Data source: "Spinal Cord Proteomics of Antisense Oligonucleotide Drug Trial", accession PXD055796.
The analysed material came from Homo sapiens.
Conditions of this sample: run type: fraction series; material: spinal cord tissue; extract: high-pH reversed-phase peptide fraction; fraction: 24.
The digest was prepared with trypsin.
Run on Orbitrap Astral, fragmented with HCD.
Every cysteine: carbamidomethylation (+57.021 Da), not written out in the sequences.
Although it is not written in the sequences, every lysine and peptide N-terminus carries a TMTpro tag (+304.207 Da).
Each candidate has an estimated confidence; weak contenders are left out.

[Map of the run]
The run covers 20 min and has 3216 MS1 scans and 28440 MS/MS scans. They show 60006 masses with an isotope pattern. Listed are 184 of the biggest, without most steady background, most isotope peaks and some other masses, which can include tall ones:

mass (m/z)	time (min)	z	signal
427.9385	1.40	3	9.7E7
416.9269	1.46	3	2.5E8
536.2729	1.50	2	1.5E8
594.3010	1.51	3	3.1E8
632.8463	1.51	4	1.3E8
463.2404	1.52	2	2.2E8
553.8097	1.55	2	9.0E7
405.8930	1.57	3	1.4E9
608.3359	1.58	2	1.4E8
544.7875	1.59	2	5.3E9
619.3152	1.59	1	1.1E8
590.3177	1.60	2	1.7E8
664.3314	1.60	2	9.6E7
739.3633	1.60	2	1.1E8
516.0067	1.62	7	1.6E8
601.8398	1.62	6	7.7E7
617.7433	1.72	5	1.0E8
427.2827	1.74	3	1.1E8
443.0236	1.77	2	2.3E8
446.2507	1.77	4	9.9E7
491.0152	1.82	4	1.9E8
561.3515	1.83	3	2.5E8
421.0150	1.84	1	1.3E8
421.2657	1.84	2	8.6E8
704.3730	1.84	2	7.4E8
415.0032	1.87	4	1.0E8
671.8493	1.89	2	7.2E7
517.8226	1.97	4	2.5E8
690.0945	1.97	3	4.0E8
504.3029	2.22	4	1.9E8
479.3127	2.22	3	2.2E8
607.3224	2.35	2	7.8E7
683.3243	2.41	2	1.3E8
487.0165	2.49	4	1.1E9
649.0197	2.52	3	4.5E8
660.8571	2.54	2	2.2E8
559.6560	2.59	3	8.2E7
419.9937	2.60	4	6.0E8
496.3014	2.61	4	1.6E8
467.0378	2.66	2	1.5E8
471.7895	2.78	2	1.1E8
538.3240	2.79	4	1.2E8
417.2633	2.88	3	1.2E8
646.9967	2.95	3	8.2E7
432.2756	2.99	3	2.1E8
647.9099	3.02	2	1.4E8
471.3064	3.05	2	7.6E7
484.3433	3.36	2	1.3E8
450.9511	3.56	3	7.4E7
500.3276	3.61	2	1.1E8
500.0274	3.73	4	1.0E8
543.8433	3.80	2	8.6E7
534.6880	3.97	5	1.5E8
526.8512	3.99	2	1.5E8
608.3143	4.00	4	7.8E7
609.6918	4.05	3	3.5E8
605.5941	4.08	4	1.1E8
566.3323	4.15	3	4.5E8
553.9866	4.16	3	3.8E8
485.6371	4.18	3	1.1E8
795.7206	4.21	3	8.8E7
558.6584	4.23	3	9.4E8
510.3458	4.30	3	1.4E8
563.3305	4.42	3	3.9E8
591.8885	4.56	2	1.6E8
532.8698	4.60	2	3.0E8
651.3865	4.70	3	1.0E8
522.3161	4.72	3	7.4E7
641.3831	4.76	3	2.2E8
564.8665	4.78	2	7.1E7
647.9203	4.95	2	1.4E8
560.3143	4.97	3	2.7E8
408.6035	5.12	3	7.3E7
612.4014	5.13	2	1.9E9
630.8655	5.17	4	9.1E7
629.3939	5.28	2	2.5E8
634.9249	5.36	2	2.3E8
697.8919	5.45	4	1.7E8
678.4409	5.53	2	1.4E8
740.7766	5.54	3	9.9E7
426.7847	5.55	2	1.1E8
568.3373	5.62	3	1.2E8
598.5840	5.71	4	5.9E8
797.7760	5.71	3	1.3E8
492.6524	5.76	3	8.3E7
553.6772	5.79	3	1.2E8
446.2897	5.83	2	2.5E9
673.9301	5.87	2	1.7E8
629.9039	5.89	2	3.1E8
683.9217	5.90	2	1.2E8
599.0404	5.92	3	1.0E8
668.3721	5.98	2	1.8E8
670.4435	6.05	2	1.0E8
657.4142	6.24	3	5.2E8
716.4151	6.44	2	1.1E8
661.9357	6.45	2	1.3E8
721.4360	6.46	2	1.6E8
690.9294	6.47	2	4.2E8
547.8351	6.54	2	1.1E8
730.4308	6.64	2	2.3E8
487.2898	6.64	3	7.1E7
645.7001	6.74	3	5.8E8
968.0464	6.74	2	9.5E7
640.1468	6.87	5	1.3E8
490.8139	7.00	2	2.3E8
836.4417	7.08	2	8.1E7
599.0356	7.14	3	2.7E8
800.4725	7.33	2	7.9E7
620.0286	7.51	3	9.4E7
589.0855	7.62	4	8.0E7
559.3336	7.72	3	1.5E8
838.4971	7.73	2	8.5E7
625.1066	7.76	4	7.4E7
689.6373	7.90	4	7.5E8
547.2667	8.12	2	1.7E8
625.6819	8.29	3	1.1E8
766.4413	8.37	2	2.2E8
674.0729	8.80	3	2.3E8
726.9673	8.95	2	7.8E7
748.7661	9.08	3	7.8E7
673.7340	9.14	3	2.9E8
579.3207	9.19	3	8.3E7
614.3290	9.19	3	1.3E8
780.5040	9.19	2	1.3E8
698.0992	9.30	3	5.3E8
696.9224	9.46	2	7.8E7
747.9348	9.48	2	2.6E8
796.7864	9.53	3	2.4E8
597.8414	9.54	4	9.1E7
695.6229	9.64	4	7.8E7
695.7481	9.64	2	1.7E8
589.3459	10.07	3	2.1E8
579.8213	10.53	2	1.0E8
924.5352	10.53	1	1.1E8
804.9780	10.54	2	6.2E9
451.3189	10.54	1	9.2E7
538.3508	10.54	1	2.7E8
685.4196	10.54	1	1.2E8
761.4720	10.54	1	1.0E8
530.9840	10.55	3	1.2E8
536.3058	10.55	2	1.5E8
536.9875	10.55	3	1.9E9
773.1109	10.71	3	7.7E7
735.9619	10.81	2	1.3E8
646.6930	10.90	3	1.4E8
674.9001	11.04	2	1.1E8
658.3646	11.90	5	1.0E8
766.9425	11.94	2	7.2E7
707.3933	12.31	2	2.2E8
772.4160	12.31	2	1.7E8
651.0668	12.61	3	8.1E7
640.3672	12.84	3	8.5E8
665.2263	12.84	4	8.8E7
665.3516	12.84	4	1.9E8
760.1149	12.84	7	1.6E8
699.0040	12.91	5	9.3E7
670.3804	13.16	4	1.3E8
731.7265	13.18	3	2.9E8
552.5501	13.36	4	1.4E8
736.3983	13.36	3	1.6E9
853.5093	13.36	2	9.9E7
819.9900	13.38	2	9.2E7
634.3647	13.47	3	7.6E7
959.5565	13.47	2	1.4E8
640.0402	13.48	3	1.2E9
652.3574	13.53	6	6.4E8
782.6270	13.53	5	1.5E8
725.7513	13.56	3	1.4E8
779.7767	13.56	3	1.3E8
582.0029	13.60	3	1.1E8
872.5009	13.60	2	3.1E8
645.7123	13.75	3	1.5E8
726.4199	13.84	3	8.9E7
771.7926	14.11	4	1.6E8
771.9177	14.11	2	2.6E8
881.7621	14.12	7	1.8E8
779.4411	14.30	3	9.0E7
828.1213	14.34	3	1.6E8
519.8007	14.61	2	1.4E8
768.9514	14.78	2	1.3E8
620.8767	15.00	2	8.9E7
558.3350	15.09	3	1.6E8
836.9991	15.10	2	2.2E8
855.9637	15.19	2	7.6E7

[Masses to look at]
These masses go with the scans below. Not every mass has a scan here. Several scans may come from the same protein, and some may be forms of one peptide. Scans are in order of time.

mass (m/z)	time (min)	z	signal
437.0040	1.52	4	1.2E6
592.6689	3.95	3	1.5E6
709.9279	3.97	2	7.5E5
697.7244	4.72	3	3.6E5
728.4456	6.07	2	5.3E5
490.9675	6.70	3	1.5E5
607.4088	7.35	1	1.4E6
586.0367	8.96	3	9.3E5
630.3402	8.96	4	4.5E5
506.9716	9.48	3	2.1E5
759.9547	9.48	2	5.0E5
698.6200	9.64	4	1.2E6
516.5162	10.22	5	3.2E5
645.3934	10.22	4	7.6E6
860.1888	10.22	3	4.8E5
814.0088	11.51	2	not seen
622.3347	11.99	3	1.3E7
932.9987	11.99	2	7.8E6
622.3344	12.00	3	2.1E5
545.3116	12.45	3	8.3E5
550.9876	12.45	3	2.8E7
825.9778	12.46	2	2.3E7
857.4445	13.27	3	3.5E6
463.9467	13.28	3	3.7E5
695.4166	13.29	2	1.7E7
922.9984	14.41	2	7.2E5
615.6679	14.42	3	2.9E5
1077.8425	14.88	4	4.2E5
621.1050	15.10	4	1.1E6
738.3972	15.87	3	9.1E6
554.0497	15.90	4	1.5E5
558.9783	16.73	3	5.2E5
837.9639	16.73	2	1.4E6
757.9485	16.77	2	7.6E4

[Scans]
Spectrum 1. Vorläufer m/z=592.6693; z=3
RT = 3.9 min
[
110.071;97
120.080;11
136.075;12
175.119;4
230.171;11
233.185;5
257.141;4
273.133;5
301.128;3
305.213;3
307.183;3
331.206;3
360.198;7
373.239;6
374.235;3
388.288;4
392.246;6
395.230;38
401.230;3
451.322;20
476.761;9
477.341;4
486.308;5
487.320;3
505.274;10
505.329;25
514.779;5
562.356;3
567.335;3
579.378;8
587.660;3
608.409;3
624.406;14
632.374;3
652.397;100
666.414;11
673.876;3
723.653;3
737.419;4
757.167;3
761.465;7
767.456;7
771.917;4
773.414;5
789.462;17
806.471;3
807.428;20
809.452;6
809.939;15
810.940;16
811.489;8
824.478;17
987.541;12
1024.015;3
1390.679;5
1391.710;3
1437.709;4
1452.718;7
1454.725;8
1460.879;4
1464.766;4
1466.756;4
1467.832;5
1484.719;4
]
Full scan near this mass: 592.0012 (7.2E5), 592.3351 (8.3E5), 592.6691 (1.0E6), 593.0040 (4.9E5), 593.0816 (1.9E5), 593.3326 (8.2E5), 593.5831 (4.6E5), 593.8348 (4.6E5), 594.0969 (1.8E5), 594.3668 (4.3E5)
Matched peaks: 652.40 [b3] | 110.07 [Imm-H] | 395.23 [b4²⁺] | 505.33 [b2] | 451.32 [y1] | 824.48 [y5] | 789.46 [b4] | 624.41 [a3] | 987.54 [y6] | 136.08 [Imm-Y] | 666.41 [y3] | 120.08 [Imm-F] | 505.27 [b6²⁺] | 476.76 [b5²⁺] | 579.38 [y2] | 761.47 [a4] | 767.46 [y4] | 392.25 [b1] | 273.13 [HY-CO internal] | 487.32 [b2-H2O] | 305.21 [intact tag] | 301.13 [HY internal] | 562.36 [y2-NH3] | 806.47 [y5-H2O]
Peptide call: SIFHYGTSQK (prob. 99%)
Source protein: S-adenosylmethionine synthase isoform type-2 (MAT2A, P31153)

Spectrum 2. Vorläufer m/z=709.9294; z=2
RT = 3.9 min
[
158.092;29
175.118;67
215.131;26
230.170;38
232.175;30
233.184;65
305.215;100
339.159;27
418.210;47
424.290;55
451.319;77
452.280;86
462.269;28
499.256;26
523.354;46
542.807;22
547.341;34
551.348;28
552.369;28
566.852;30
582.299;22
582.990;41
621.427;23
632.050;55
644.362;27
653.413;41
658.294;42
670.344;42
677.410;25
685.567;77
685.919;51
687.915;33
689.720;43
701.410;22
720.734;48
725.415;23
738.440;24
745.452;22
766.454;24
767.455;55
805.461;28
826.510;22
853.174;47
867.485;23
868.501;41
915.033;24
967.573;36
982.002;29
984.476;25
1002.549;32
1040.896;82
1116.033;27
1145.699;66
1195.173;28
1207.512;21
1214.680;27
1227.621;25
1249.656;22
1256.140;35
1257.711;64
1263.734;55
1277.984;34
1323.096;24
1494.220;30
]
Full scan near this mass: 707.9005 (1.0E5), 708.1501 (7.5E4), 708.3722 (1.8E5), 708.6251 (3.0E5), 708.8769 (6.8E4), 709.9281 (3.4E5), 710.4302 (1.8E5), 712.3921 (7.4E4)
Matched peaks: 305.22 [intact tag] | 452.28 [b1] | 451.32 [y1] | 424.29 [a1] | 767.46 [y4] | 523.35 [a2] | 653.41 [y3] | 868.50 [y5] | 967.57 [y6] | 551.35 [b2] | 552.37 [y2] | 867.49 [b5] | 701.41 [precursor-NH3²⁺]
Peptide call: FVTNTTK (prob. 99%)
Source protein: Haloacid dehalogenase-like hydrolase domain-containing protein 2 (HDHD2, Q9H0R4)

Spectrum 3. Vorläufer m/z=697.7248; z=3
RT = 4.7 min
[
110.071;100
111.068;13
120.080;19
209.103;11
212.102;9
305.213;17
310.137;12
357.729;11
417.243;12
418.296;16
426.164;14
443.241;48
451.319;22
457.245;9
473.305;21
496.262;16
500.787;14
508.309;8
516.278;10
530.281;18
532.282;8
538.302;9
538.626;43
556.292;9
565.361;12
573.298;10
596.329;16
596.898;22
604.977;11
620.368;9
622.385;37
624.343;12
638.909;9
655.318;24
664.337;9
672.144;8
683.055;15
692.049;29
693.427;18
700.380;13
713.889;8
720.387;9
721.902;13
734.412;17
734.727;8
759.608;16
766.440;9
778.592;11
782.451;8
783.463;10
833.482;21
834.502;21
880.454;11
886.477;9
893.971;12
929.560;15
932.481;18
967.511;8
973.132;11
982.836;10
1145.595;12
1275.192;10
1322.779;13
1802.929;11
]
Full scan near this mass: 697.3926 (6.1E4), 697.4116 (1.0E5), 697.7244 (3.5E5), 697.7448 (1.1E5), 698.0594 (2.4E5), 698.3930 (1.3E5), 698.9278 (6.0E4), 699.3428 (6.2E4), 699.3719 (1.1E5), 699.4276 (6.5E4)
Matched peaks: 110.07 [Imm-H] | 622.39 [y3] | 692.05 [precursor-NH3³⁺] | 451.32 [y1] | 473.31 [b2] | 833.48 [b5] | 120.08 [Imm-F] | 693.43 [y4] | 305.21 [intact tag] | 734.41 [b4] | 565.36 [y2] | 1145.60 [y9] | 516.28 [y8²⁺] | 573.30 [y9²⁺] | 620.37 [b3]
Peptide call: PAFNVINGGSHAGNK (prob. 99%)
Source protein: Alpha-enolase (ENO1, P06733) (or a close relative)

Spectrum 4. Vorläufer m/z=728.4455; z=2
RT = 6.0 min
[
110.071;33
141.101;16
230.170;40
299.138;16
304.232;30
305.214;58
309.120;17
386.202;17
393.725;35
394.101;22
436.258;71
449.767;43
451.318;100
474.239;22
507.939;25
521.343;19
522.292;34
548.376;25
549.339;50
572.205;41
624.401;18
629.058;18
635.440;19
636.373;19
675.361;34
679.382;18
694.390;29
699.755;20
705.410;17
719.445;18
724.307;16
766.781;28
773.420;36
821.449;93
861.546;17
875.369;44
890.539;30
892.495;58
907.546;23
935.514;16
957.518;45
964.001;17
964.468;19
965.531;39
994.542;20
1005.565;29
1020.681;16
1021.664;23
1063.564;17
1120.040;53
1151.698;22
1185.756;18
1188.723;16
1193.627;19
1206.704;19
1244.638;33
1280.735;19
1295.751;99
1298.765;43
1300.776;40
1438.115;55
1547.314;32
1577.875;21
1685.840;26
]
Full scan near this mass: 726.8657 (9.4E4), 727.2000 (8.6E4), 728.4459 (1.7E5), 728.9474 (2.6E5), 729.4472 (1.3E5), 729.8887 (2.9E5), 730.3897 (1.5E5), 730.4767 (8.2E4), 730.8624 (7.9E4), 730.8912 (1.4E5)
Matched peaks: 451.32 [y1] | 821.45 [b5] | 436.26 [b1] | 892.50 [b6] | 305.21 [intact tag] | 549.34 [b2] | 890.54 [y6-NH3] | 1005.57 [b7] | 907.55 [y6] | 521.34 [a2] | 636.37 [b3] | 635.44 [y3] | 719.45 [precursor-H2O²⁺] | 386.20 [LSGQ internal]
Peptide call: MLSGQALK (prob. 98%)
Source protein: ATP-dependent translocase ABCB1 (ABCB1, P08183)

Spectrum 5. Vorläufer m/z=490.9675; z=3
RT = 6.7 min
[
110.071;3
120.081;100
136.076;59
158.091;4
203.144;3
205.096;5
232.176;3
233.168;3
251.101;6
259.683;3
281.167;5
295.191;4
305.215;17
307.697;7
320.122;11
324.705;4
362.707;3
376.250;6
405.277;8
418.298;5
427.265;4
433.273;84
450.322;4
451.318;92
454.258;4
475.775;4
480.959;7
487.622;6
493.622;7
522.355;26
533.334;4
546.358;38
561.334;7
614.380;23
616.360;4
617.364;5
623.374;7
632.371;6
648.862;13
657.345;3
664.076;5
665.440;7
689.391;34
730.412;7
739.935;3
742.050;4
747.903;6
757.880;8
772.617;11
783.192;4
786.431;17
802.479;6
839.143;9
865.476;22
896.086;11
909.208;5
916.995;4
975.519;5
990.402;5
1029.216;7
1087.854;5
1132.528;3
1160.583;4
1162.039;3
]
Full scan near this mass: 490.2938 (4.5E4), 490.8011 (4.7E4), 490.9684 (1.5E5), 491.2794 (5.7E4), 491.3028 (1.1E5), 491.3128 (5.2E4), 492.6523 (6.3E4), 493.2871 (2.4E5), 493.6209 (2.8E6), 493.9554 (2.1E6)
Matched peaks: 120.08 [Imm-F] | 451.32 [y1] | 433.27 [b2] | 689.39 [b6] | 522.36 [y2] | 305.22 [intact tag] | 405.28 [a2] | 561.33 [b4] | 802.48 [b7] | 376.25 [b1] | 632.37 [b5] | 533.33 [a4]
Peptide call: AGGAAGLFAK (prob. 99%)
Source protein: Bridging integrator 2 (BIN2, Q9UBW5)

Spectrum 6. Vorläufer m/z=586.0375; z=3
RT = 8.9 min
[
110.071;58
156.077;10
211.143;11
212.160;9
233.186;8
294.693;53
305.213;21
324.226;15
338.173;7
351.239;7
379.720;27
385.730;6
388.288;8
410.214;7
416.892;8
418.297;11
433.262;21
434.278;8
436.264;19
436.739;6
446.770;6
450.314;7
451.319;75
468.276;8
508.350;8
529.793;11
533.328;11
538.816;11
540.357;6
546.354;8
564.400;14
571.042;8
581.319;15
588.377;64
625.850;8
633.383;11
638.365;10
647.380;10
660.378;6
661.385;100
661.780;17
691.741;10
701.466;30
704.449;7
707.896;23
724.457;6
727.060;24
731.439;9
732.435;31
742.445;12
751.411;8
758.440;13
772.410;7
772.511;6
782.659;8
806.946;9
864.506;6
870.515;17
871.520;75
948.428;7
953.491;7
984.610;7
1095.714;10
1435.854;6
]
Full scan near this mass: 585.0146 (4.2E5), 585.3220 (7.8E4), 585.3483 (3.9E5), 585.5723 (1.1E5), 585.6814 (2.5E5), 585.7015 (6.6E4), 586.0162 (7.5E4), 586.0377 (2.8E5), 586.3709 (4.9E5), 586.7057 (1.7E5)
Matched peaks: 661.39 [b4] | 451.32 [y1] | 871.52 [b6] | 588.38 [y2] | 110.07 [Imm-H] | 294.69 [y2²⁺] | 701.47 [y3] | 305.21 [intact tag] | 758.44 [b5] | 211.14 [PL internal] | 418.30 [b1] | 533.33 [b2] | 1095.71 [y7] | 508.35 [PLIAI internal] | 984.61 [b7] | 351.24 [y3²⁺] | 772.51 [y4]
Peptide call: LDGAPLIAIHK (prob. 99%)
Source protein: Haloacid dehalogenase-like hydrolase domain-containing protein 2 (HDHD2, Q9H0R4)

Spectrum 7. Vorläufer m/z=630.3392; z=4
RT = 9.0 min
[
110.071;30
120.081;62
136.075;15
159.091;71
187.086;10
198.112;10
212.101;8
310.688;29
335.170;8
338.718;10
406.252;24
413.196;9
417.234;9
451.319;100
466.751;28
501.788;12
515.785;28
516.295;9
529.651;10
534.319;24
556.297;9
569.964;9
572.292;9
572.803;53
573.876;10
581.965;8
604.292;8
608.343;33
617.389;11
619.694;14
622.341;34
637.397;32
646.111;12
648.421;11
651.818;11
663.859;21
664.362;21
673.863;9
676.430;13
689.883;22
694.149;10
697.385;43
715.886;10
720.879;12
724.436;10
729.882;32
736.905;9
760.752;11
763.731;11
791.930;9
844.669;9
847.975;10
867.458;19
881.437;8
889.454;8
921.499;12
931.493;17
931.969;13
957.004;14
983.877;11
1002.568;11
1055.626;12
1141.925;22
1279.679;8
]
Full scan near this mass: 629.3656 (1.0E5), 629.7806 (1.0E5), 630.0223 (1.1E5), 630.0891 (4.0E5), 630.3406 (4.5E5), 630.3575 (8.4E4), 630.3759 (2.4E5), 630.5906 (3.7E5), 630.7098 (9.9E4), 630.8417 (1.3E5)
Matched peaks: 451.32 [y1] | 159.09 [Imm-W] | 120.08 [Imm-F] | 572.80 [b8²⁺] | 697.39 [b4] | 622.34 [b9²⁺] | 729.88 [b11²⁺] | 637.40 [y2] | 110.07 [Imm-H] | 310.69 [y2-NH3²⁺] | 515.79 [b7²⁺] | 534.32 [b3] | 664.36 [b10-H2O²⁺+i] | 663.86 [b10-H2O²⁺] | 931.49 [b6] | 136.08 [Imm-Y] | 931.97 [b15-H2O²⁺] | 720.88 [b11-H2O²⁺] | 724.44 [y3]
Peptide call: TAGYPHVNVTNFTSSWK with an M+1 precursor (prob. 99%)
Source protein: Spectrin beta chain, erythrocytic (SPTB, P11277)

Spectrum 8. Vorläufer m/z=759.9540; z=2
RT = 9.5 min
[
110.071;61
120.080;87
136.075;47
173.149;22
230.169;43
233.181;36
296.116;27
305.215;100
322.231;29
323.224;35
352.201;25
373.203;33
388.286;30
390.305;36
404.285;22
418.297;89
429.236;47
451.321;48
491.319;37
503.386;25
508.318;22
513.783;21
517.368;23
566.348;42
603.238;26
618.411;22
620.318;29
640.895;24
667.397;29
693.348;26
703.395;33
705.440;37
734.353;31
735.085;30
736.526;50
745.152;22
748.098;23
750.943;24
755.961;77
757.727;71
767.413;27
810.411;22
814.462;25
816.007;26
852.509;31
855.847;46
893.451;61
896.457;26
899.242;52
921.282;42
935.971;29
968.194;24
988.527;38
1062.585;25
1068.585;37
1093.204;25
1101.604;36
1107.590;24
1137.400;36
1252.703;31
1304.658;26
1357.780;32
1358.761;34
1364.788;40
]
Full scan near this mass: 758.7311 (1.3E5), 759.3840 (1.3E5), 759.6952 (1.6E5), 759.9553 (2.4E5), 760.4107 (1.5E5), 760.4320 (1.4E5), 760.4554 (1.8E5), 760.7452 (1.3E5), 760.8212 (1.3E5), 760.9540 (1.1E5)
Matched peaks: 305.22 [intact tag] | 418.30 [b1] | 120.08 [Imm-F] | 451.32 [y1] | 566.35 [y2] | 988.53 [y6] | 1068.59 [b7] | 705.44 [b4] | 390.31 [a1] | 1101.60 [y7] | 852.51 [b5] | 667.40 [y3] | 503.39 [a2] | 814.46 [y4] | 750.94 [precursor-H2O²⁺] | 618.41 [b3]
Peptide call: ILSSFTDK (prob. 99%)
Source protein: ATP-dependent translocase ABCB1 (ABCB1, P08183)

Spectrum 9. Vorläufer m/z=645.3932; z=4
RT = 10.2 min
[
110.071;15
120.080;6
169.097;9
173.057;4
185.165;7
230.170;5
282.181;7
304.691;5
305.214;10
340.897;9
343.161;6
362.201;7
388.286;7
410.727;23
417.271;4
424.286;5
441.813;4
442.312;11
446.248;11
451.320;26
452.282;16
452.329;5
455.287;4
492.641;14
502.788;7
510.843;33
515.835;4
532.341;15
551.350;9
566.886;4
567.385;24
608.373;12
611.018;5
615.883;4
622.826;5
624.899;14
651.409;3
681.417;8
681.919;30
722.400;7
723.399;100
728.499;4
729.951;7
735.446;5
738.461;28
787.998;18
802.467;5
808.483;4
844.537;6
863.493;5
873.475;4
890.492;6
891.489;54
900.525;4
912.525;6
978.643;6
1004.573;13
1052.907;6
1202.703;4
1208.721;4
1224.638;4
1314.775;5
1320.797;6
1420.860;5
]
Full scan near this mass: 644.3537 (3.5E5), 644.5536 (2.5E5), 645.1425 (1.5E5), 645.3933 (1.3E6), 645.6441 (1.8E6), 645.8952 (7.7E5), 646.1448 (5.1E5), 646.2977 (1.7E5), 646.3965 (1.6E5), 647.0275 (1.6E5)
Matched peaks: 723.40 [b4] | 891.49 [b6] | 510.84 [y3²⁺] | 681.92 [y6²⁺] | 738.46 [y7²⁺] | 451.32 [y1] | 567.39 [y4²⁺] | 788.00 [y8²⁺] | 452.28 [b1] | 110.07 [Imm-H] | 624.90 [y5²⁺] | 492.64 [y7³⁺] | 1004.57 [b7] | 608.37 [b3] | 442.31 [y2²⁺] | 305.21 [intact tag] | 340.90 [y3³⁺] | 551.35 [b2] | 169.10 [PA internal] | 282.18 [PAL internal] | 729.95 [y7-NH3²⁺] | 120.08 [Imm-F] | 343.16 [LND internal] | 844.54 [y9²⁺] | 424.29 [a1] | 863.49 [a6] | 173.06 [GD internal] | 873.48 [b6-H2O]
Peptide call: FVGDPALVLNDIHKK (prob. 99%)
Source protein: Dystroglycan 1 (DAG1, Q14118)

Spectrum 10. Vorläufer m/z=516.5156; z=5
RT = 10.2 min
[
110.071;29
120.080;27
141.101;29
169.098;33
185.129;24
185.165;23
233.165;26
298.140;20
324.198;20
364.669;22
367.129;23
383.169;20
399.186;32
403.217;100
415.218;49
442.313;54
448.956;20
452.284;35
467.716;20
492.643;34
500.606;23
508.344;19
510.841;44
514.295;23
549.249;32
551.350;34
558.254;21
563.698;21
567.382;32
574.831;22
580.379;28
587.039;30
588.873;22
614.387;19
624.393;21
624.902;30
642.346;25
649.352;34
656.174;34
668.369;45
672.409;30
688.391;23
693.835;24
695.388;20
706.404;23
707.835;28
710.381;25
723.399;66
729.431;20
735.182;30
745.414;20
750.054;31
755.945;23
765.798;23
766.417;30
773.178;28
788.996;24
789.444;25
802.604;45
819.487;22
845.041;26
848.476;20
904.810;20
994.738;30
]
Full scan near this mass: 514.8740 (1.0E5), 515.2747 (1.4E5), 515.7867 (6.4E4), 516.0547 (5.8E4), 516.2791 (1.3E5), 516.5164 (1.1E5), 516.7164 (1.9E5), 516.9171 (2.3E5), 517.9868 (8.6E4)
The same neutral mass as scan 9, at another charge and at about the same time. Recurring here: scan 9's b1, b2, b4, y2²⁺, y3²⁺, y4²⁺, y5²⁺ and y7³⁺.
Matched peaks: 723.40 [b4] | 442.31 [y2²⁺] | 510.84 [y3²⁺] | 452.28 [b1] | 492.64 [y7³⁺] | 551.35 [b2] | 567.38 [y4²⁺] | 624.90 [y5²⁺] | 587.04 [y10³⁺] | 110.07 [Imm-H] | 580.38 [a3] | 120.08 [Imm-F] | 848.48 [b13²⁺]
Peptide call: FVGDPALVLNDIHKK (prob. 99%)
Source protein: Dystroglycan 1 (DAG1, Q14118)

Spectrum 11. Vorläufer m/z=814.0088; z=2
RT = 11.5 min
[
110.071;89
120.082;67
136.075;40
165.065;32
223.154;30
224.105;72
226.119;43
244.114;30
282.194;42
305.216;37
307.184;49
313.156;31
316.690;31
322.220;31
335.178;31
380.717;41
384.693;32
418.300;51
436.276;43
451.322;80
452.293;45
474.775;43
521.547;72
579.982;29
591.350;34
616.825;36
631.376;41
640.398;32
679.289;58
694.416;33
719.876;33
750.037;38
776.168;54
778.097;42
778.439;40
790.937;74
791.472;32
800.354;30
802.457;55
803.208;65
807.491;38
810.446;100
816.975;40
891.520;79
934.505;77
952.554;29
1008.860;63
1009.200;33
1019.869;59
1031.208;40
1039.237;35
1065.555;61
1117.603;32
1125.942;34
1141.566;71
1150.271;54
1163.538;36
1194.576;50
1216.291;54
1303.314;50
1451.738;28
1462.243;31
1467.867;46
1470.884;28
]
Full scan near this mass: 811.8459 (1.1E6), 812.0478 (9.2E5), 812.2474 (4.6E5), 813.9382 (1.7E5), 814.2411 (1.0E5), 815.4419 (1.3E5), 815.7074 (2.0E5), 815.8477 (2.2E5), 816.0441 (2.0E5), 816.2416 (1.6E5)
Matched peaks: 451.32 [y1] | 120.08 [Imm-F] | 807.49 [b4] | 305.22 [intact tag] | 694.42 [b3]
Peptide call: FLELQQLK (prob. 85%)
Source protein: Disks large-associated protein 3 (DLGAP3, O95886)

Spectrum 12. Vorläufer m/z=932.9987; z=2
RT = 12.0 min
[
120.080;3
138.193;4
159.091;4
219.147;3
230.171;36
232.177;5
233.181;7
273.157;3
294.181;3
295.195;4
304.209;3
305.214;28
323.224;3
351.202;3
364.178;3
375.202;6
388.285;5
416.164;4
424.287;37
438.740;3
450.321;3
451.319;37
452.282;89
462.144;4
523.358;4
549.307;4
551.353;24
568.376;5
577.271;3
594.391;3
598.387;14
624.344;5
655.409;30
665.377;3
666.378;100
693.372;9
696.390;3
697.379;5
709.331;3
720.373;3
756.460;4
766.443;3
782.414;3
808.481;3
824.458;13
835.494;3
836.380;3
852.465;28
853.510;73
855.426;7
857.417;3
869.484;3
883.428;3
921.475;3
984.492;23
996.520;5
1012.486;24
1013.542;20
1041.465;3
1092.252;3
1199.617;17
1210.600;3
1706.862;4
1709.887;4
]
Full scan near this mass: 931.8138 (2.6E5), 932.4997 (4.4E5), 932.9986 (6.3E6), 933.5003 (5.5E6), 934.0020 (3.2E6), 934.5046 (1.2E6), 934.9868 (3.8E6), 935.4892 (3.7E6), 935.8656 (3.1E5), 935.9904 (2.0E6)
Matched peaks: 666.38 [b3] | 452.28 [b1] | 853.51 [y5] | 424.29 [a1] | 451.32 [y1] | 655.41 [y3] | 305.21 [intact tag] | 852.47 [b4] | 551.35 [b2] | 1012.49 [b5] | 984.49 [a5] | 1013.54 [y6] | 1199.62 [y7] | 598.39 [y2] | 824.46 [a4] | 996.52 [y6-NH3] | 462.14 [DWC internal] | 756.46 [y4] | 523.36 [a2] | 159.09 [Imm-W] | 835.49 [y5-H2O] | 120.08 [Imm-F] | 1210.60 [b7]
Peptide call: FVDWCPTGFK (prob. 99%)
Source protein: Tubulin alpha-1B chain (TUBA1B, P68363) (or a close relative)

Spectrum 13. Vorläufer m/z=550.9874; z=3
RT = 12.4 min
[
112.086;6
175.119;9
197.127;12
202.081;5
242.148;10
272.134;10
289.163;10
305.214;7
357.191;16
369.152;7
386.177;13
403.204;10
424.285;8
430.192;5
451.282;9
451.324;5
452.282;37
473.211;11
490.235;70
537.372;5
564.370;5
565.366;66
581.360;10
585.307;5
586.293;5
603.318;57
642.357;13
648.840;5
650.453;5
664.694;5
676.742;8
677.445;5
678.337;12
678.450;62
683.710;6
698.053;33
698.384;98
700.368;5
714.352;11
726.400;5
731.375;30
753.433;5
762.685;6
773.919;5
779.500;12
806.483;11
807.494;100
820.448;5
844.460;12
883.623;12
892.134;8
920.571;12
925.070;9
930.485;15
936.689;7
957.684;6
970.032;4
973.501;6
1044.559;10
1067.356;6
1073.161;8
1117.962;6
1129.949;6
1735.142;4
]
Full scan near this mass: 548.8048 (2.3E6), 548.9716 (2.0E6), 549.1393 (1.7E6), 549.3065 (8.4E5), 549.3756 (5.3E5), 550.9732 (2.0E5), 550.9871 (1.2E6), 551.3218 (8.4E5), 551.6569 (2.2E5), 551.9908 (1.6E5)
Matched peaks: 807.49 [b4] | 490.24 [y4] | 565.37 [b2] | 678.45 [b3] | 603.32 [y5] | 452.28 [b1] | 731.38 [y6] | 357.19 [y6-H2O²⁺] | 386.18 [y3-NH3] | 844.46 [y7] | 779.50 [a4] | 920.57 [b5] | 473.21 [y4-NH3] | 714.35 [y6-NH3] | 242.15 [LQ internal] | 272.13 [y2-NH3] | 403.20 [y3] | 289.16 [y2] | 175.12 [y1] | 424.29 [a1] | 305.21 [intact tag] | 112.09 [Imm-R-NH3] | 973.50 [y8] | 585.31 [y5-H2O] | 202.08 [SN internal] | 586.29 [y5-NH3] | 650.45 [a3] | 537.37 [a2]
Peptide call: FLLELQISNNR (prob. 99%)
Source protein: Ribonuclease inhibitor (RNH1, P13489)

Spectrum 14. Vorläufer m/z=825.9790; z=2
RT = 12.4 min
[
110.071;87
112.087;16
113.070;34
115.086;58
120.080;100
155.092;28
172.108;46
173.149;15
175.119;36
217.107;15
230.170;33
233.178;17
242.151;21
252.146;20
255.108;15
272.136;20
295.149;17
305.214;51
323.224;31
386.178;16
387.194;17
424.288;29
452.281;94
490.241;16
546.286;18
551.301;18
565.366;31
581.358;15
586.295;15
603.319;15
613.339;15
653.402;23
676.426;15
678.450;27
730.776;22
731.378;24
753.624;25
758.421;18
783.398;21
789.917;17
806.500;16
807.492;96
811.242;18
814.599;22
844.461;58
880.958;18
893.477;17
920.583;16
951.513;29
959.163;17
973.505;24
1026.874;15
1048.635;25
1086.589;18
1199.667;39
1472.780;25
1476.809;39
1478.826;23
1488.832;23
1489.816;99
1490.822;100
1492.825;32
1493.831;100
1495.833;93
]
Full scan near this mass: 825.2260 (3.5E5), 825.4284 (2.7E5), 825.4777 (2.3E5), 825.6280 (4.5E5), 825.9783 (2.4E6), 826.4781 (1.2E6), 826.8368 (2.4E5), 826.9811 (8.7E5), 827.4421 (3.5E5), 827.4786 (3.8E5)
Same neutral mass as scan 13, at another charge and at about the same time. Shared peaks include scan 13's b4, b5, y1, y4, y5, y6, y7 and y8.
Matched peaks: 120.08 [Imm-F] | 807.49 [b4] | 452.28 [b1] | 844.46 [y7] | 305.21 [intact tag] | 1199.67 [y10] | 175.12 [y1] | 565.37 [b2] | 424.29 [a1] | 678.45 [b3] | 1048.64 [b6] | 731.38 [y6] | 973.51 [y8] | 272.14 [y2-NH3] | 1086.59 [y9] | 112.09 [Imm-R-NH3] | 490.24 [y4] | 920.58 [b5] | 386.18 [y3-NH3] | 603.32 [y5] | 586.30 [y5-NH3]
Peptide call: FLLELQISNNR (prob. 99%)
Source protein: Ribonuclease inhibitor (RNH1, P13489)

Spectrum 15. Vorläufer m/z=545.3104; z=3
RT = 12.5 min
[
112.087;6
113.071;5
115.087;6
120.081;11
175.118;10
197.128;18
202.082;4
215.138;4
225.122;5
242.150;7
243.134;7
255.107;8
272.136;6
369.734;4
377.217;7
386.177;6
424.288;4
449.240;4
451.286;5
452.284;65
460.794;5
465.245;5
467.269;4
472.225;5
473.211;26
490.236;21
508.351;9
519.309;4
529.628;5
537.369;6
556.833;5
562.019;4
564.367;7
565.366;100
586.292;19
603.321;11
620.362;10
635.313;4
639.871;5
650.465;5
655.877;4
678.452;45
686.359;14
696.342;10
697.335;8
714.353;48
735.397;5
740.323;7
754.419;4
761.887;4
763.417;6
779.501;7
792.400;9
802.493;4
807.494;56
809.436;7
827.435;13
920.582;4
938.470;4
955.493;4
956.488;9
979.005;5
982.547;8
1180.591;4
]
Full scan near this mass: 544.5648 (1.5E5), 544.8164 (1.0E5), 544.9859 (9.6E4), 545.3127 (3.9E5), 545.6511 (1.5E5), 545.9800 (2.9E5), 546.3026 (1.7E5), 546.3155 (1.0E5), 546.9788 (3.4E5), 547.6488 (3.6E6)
Matched peaks: no ion series assigned
Peptide call: no peptide assigned

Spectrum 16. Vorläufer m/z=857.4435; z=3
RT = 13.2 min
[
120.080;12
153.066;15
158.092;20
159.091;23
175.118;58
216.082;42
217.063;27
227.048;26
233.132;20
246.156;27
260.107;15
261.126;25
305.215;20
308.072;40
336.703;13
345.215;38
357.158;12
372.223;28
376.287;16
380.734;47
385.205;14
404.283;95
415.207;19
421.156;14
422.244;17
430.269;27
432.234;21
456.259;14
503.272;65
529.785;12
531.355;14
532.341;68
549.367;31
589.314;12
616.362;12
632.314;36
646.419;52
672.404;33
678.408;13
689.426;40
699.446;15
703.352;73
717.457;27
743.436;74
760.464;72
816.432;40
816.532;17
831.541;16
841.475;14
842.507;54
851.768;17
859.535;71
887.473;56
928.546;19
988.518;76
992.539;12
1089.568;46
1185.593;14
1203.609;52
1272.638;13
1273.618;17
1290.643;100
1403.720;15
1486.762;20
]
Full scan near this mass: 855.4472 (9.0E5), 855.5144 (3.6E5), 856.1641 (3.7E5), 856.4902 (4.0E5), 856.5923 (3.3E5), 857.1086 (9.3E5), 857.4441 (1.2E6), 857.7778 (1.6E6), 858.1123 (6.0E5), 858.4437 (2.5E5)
Matched peaks: 1290.64 [y12] | 404.28 [b1] | 988.52 [y9] | 743.44 [b4-NH3] | 703.35 [y6] | 760.46 [b4] | 859.54 [b5] | 503.27 [y4] | 175.12 [y1] | 887.47 [y8] | 842.51 [b5-NH3] | 1203.61 [y11] | 380.73 [b4²⁺] | 1089.57 [y10] | 308.07 [CM[Oxidation] internal] | 816.43 [y7] | 689.43 [b3] | 345.22 [b3²⁺] | 632.31 [y5] | 672.40 [b3-NH3] | 372.22 [b4-NH3²⁺] | 246.16 [y2] | 430.27 [b5²⁺] | 261.13 [M[Oxidation]L internal] | 159.09 [Imm-W] | 432.23 [y3] | 233.13 [M[Oxidation]L-CO internal] | 305.22 [intact tag] | 158.09 [y1-NH3] | 1486.76 [y14-CH4SO] | 415.21 [y3-NH3] | 1273.62 [y12-NH3] | 831.54 [a5] | 376.29 [a1] | 260.11 [VC internal] | 1403.72 [y13] | 421.16 [CM[Oxidation]L internal] | 385.21 [AIAE internal] | 456.26 [Q[Deamidated]RAV internal] | 1185.59 [y11-H2O] | 1272.64 [y12-H2O] | 336.70 [b3-NH3²⁺]
Peptide call: VQ[Deamidated]RAVCM[Oxidation]LSNTTAIAEAWAR with an M+1 precursor (prob. 90%)
Source protein: Tubulin alpha-1B chain (TUBA1B, P68363) (or a close relative)

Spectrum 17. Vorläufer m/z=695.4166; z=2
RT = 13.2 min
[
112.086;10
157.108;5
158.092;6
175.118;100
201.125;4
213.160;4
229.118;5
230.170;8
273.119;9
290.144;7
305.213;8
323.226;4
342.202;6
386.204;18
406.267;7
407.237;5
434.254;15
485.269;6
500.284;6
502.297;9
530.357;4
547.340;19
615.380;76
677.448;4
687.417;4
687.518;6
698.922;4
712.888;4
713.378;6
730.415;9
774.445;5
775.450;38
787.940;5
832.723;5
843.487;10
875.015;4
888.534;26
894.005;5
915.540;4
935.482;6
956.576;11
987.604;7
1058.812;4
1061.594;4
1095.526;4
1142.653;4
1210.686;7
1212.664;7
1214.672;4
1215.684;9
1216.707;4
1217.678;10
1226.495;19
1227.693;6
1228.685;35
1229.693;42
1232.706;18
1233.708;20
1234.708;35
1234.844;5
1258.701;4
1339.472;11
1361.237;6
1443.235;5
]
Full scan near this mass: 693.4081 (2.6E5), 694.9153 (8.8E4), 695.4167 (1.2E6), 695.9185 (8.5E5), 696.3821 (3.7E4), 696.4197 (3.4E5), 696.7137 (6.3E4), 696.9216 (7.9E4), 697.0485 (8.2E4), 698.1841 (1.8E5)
Matched peaks: 175.12 [y1] | 615.38 [y5] | 775.45 [b4] | 888.53 [b5] | 547.34 [b2] | 386.20 [y3-NH3] | 434.25 [b1] | 956.58 [y8] | 843.49 [y7] | 112.09 [Imm-R-NH3] | 730.42 [y6] | 273.12 [y2-NH3] | 502.30 [y4] | 305.21 [intact tag] | 290.14 [y2] | 987.60 [b6] | 485.27 [y4-NH3] | 713.38 [y6-NH3] | 158.09 [y1-NH3] | 342.20 [IID internal] | 157.11 [y1-H2O] | 229.12 [ID internal] | 213.16 [LV internal] | 201.13 [ID-CO internal]
Peptide call: EIIDLVLDR (prob. 99%)
Source protein: Tubulin alpha-1B chain (TUBA1B, P68363) (or a close relative)

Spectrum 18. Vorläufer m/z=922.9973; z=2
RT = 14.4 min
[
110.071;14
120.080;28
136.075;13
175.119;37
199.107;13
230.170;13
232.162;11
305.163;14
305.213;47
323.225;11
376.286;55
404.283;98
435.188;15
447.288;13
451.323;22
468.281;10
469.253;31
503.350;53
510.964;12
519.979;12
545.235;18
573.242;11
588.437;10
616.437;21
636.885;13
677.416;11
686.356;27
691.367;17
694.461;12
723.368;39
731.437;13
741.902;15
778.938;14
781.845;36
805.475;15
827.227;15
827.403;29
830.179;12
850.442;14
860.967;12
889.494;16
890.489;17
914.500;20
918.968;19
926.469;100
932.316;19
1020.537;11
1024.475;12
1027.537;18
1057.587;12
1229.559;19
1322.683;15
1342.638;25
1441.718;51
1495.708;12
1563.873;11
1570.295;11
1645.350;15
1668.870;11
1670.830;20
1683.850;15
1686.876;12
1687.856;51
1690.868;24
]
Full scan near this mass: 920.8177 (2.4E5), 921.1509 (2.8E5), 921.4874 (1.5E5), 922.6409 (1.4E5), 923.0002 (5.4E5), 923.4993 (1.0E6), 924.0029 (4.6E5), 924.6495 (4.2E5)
Matched peaks: 926.47 [y8] | 404.28 [b1] | 376.29 [a1] | 503.35 [b2] | 1441.72 [y13] | 305.21 [intact tag] | 175.12 [y1] | 469.25 [y3] | 827.40 [y7] | 120.08 [Imm-F] | 1342.64 [y12] | 616.44 [b3] | 914.50 [precursor-NH3²⁺] | 1229.56 [y11] | 435.19 [ASEF internal] | 305.16 [y2-NH3] | 1024.48 [y9-NH3] | 588.44 [a3]
Peptide call: VVIGMDVAASEFFR (prob. 99%)
Source protein: Alpha-enolase (ENO1, P06733)

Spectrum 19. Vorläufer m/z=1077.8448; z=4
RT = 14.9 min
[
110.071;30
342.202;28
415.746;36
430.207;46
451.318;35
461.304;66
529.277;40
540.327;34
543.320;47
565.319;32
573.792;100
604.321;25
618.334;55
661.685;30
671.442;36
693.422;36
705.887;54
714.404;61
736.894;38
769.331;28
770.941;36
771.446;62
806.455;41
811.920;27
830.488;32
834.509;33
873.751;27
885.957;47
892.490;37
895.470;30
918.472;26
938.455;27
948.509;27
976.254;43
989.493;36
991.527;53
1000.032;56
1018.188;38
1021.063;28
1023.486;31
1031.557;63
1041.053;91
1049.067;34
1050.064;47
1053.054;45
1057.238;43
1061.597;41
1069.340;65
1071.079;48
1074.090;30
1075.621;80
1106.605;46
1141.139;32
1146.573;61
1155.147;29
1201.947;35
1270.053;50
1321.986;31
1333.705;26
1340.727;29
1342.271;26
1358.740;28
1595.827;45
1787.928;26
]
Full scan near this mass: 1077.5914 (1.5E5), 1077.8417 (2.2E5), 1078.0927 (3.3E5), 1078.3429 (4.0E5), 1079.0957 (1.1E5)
Matched peaks: 573.79 [y9²⁺] | 461.30 [b2] | 1031.56 [y8] | 1146.57 [y9] | 885.96 [y15-NH3²⁺] | 430.21 [PAFN internal] | 529.28 [PAFNV internal] | 736.89 [y12²⁺] | 671.44 [b4] | 415.75 [y5²⁺] | 693.42 [y4] | 451.32 [y1] | 1049.07 [b17²⁺] | 834.51 [b5] | 830.49 [y5] | 110.07 [Imm-H] | 1155.15 [y20²⁺] | 1340.73 [y11-H2O] | 342.20 [EVI internal] | 1358.74 [y11] | 1787.93 [y15]
Peptide call: GVPLYRHIADLAGNSEVILPVPAFNVIN[Deamidated]GGSHAGNK with an M+2 precursor (prob. 90%)
Source protein: Alpha-enolase (ENO1, P06733)

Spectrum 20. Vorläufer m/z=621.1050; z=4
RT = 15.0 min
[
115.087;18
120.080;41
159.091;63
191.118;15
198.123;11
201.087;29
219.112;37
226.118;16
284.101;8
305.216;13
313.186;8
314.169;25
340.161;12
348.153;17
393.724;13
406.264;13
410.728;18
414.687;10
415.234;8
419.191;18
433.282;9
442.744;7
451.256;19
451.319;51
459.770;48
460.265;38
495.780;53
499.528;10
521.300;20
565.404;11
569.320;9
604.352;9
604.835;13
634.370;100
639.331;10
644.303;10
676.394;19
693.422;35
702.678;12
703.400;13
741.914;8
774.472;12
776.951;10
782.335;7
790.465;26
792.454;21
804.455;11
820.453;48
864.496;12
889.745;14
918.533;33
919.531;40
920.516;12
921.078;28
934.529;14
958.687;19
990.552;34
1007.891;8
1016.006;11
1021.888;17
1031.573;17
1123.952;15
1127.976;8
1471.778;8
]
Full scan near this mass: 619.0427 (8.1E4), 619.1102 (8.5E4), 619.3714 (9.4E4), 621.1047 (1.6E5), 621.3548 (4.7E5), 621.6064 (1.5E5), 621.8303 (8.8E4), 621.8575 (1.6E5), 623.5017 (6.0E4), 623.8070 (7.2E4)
Matched peaks: 634.37 [b3] | 159.09 [Imm-W] | 451.32 [y1] | 459.77 [y5²⁺] | 820.45 [b4] | 120.08 [Imm-F] | 919.53 [b5] | 219.11 [AF internal] | 693.42 [y3] | 990.55 [b6] | 918.53 [y5] | 201.09 [AE internal] | 314.17 [AEI internal] | 792.45 [a4] | 676.39 [y3-NH3] | 451.26 [y5-NH3²⁺] | 419.19 [AFAE internal] | 348.15 [FAE internal] | 226.12 [PQ internal] | 191.12 [AF-CO internal] | 305.22 [intact tag] | 406.26 [b1] | 340.16 [PQN internal] | 804.46 [y4-NH3] | 198.12 [PQ-CO internal]
Peptide call: TIDWVAFAEIIPQNQK (prob. 99%)
Source protein: ATP synthase peripheral stalk subunit d, mitochondrial (ATP5PD, O75947)

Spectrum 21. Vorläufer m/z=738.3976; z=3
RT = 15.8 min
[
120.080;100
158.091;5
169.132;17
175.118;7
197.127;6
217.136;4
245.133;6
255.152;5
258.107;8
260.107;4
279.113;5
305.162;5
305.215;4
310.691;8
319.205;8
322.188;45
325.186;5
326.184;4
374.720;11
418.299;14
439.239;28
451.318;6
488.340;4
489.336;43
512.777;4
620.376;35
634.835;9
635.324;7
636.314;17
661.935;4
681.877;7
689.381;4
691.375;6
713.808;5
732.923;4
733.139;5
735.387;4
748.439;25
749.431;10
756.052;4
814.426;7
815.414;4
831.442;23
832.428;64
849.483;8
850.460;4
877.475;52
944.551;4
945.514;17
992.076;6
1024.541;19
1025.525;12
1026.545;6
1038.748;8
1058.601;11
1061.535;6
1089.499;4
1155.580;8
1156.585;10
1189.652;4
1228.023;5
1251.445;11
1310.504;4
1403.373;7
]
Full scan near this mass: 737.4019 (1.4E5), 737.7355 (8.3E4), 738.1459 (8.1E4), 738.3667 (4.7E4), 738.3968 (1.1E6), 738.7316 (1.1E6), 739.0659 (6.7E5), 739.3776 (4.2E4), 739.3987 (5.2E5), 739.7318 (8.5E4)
Matched peaks: 120.08 [Imm-F] | 832.43 [y8] | 877.48 [b5] | 322.19 [y2] | 489.34 [b2] | 620.38 [b3] | 748.44 [b4] | 1024.54 [b6] | 636.31 [y6] | 169.13 [PV-CO internal] | 945.51 [y9] | 418.30 [b1] | 1058.60 [y10] | 1156.59 [b7+i] | 258.11 [QE internal] | 1155.58 [b7] | 849.48 [a5] | 175.12 [y1] | 245.13 [MI internal] | 197.13 [PV internal] | 305.16 [y2-NH3] | 158.09 [y1-NH3] | 325.19 [PVGA internal] | 1189.65 [y11] | 305.22 [intact tag] | 815.41 [y8-NH3] | 260.11 [MQ internal] | 217.14 [MI-CO internal] | 735.39 [y7]
Peptide call: LAMQEFMILPVGAAN[Deamidated]FR (prob. 98%)
Source protein: Alpha-enolase (ENO1, P06733)

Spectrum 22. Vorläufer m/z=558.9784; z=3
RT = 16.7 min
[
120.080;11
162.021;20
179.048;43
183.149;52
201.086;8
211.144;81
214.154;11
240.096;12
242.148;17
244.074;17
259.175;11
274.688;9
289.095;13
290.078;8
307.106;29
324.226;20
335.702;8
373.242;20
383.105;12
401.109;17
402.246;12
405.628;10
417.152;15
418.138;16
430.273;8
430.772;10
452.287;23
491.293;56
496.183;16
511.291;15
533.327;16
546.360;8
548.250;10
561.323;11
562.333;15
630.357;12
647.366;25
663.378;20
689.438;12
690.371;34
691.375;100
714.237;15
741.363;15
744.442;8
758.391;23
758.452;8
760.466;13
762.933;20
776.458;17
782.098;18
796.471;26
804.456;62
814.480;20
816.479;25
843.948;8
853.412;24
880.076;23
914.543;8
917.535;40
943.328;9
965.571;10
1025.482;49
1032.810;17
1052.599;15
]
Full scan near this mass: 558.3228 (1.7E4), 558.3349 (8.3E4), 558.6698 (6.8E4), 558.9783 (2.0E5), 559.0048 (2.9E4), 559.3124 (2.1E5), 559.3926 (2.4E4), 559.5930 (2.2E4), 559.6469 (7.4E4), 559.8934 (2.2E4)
Matched peaks: 691.38 [b3] | 804.46 [b4] | 491.29 [b1] | 179.05 [y1] | 917.54 [b5] | 307.11 [y2] | 452.29 [PLLQ internal] | 758.39 [y6] | 663.38 [a3] | 324.23 [LLP internal] | 776.46 [a4] | 418.14 [y3-NH3] | 562.33 [b2] | 741.36 [y6-NH3] | 417.15 [y3-H2O] | 289.10 [y2-H2O] | 548.25 [y4] | 290.08 [y2-NH3]
Peptide call: WAELLPLLQQC (prob. 99%)
Source protein: Ribonuclease inhibitor (RNH1, P13489)

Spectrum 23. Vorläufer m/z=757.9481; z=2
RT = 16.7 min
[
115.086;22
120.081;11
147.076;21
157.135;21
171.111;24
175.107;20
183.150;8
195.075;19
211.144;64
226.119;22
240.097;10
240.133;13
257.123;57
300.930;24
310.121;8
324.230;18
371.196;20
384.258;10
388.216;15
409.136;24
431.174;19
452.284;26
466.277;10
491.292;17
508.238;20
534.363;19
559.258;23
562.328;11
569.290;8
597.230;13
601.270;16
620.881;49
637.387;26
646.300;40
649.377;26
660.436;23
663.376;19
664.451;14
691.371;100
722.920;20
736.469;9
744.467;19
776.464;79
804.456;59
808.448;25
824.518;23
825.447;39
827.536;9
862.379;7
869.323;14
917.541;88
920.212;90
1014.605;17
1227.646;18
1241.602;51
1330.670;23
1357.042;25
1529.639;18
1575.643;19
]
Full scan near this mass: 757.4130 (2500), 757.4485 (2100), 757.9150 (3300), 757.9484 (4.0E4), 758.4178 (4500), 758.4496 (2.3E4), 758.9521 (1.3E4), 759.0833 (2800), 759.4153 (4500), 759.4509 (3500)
Compared with scan 22, the neutral mass is about 160.03 Da lighter. Recurring here: scan 22's b1, b2, b3, b4 and b5. Moved by the same mass: that scan's y2 to 147.08 (y1 here), y4 to 388.22 (y3 here).
Matched peaks: 691.37 [b3] | 917.54 [b5] | 776.46 [a4] | 804.46 [b4] | 257.12 [y2-H2O] | 452.28 [PLLQ internal] | 824.52 [y7] | 147.08 [y1] | 371.20 [y3-NH3] | 663.38 [a3] | 324.23 [LLP internal] | 491.29 [b1] | 388.22 [y3] | 562.33 [b2]
Peptide call: WAELLPLLQQ (prob. 99%)
Source protein: Ribonuclease inhibitor (RNH1, P13489)

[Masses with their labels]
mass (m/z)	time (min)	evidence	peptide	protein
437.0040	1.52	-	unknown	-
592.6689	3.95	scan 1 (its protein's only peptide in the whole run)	SIFHYGTSQK	MAT2A (rests on one peptide)
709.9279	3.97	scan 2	FVTNTTK	HDHD2
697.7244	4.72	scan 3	PAFNVINGGSHAGNK	ENO1 (or a close relative)
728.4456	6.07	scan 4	MLSGQALK	ABCB1
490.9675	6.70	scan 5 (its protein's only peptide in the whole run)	AGGAAGLFAK	BIN2 (rests on one peptide)
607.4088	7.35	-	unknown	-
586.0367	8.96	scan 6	LDGAPLIAIHK	HDHD2
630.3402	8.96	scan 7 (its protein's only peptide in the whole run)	TAGYPHVNVTNFTSSWK with an M+1 precursor	SPTB (rests on one peptide)
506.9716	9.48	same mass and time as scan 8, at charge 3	ILSSFTDK	ABCB1
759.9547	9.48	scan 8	ILSSFTDK	ABCB1
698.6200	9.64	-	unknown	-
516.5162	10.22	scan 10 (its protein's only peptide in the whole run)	FVGDPALVLNDIHKK	DAG1 (rests on one peptide)
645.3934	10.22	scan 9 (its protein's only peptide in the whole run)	FVGDPALVLNDIHKK	DAG1 (rests on one peptide)
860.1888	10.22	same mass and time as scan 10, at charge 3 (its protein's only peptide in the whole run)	FVGDPALVLNDIHKK	DAG1 (rests on one peptide)
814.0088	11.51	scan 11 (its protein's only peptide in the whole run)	FLELQQLK	DLGAP3 (rests on one peptide)
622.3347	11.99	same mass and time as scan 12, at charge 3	FVDWCPTGFK	TUBA1B (or a close relative)
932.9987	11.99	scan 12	FVDWCPTGFK	TUBA1B (or a close relative)
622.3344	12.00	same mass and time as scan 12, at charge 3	FVDWCPTGFK	TUBA1B (or a close relative)
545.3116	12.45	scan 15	unknown	-
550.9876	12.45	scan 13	FLLELQISNNR	RNH1
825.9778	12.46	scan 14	FLLELQISNNR	RNH1
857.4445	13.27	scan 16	VQ[Deamidated]RAVCM[Oxidation]LSNTTAIAEAWAR with an M+1 precursor	TUBA1B (or a close relative)
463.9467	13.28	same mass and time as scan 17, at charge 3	EIIDLVLDR	TUBA1B (or a close relative)
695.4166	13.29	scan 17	EIIDLVLDR	TUBA1B (or a close relative)
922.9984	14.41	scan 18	VVIGMDVAASEFFR	ENO1
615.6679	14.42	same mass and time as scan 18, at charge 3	VVIGMDVAASEFFR	ENO1
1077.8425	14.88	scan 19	GVPLYRHIADLAGNSEVILPVPAFNVIN[Deamidated]GGSHAGNK with an M+2 precursor	ENO1
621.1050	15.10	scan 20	TIDWVAFAEIIPQNQK	ATP5PD
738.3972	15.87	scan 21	LAMQEFMILPVGAAN[Deamidated]FR	ENO1
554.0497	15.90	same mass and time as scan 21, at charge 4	LAMQEFMILPVGAAN[Deamidated]FR	ENO1
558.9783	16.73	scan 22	WAELLPLLQQC	RNH1
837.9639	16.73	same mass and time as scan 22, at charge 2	WAELLPLLQQC	RNH1
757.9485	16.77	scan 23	WAELLPLLQQ	RNH1

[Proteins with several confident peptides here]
- Scans 2 and 6: 2 peptides of Haloacid dehalogenase-like hydrolase domain-containing protein 2 (HDHD2, Q9H0R4). These scans cover residues 44-50 and 135-145 of its 259 residues.
- Scans 3, 18, 19 and 21: 4 peptides of Alpha-enolase (ENO1, P06733). These scans cover residues 127-179 and 240-253 of its 434 residues. 1 of the peptides could also come from a close relative.
- Scans 4 and 8: 2 peptides of ATP-dependent translocase ABCB1 (ABCB1, P08183). These scans cover residues 235-242 and 878-885 of its 1280 residues.
- Scans 12, 16 and 17: 3 peptides of Tubulin alpha-1B chain (TUBA1B, P68363). These scans cover residues 113-121, 343-352 and 371-390 of its 451 residues. Each could also come from a close relative.
- Scans 13, 14, 22 and 23: 3 peptides of Ribonuclease inhibitor (RNH1, P13489). These scans cover residues 20-30 and 342-352 of its 461 residues.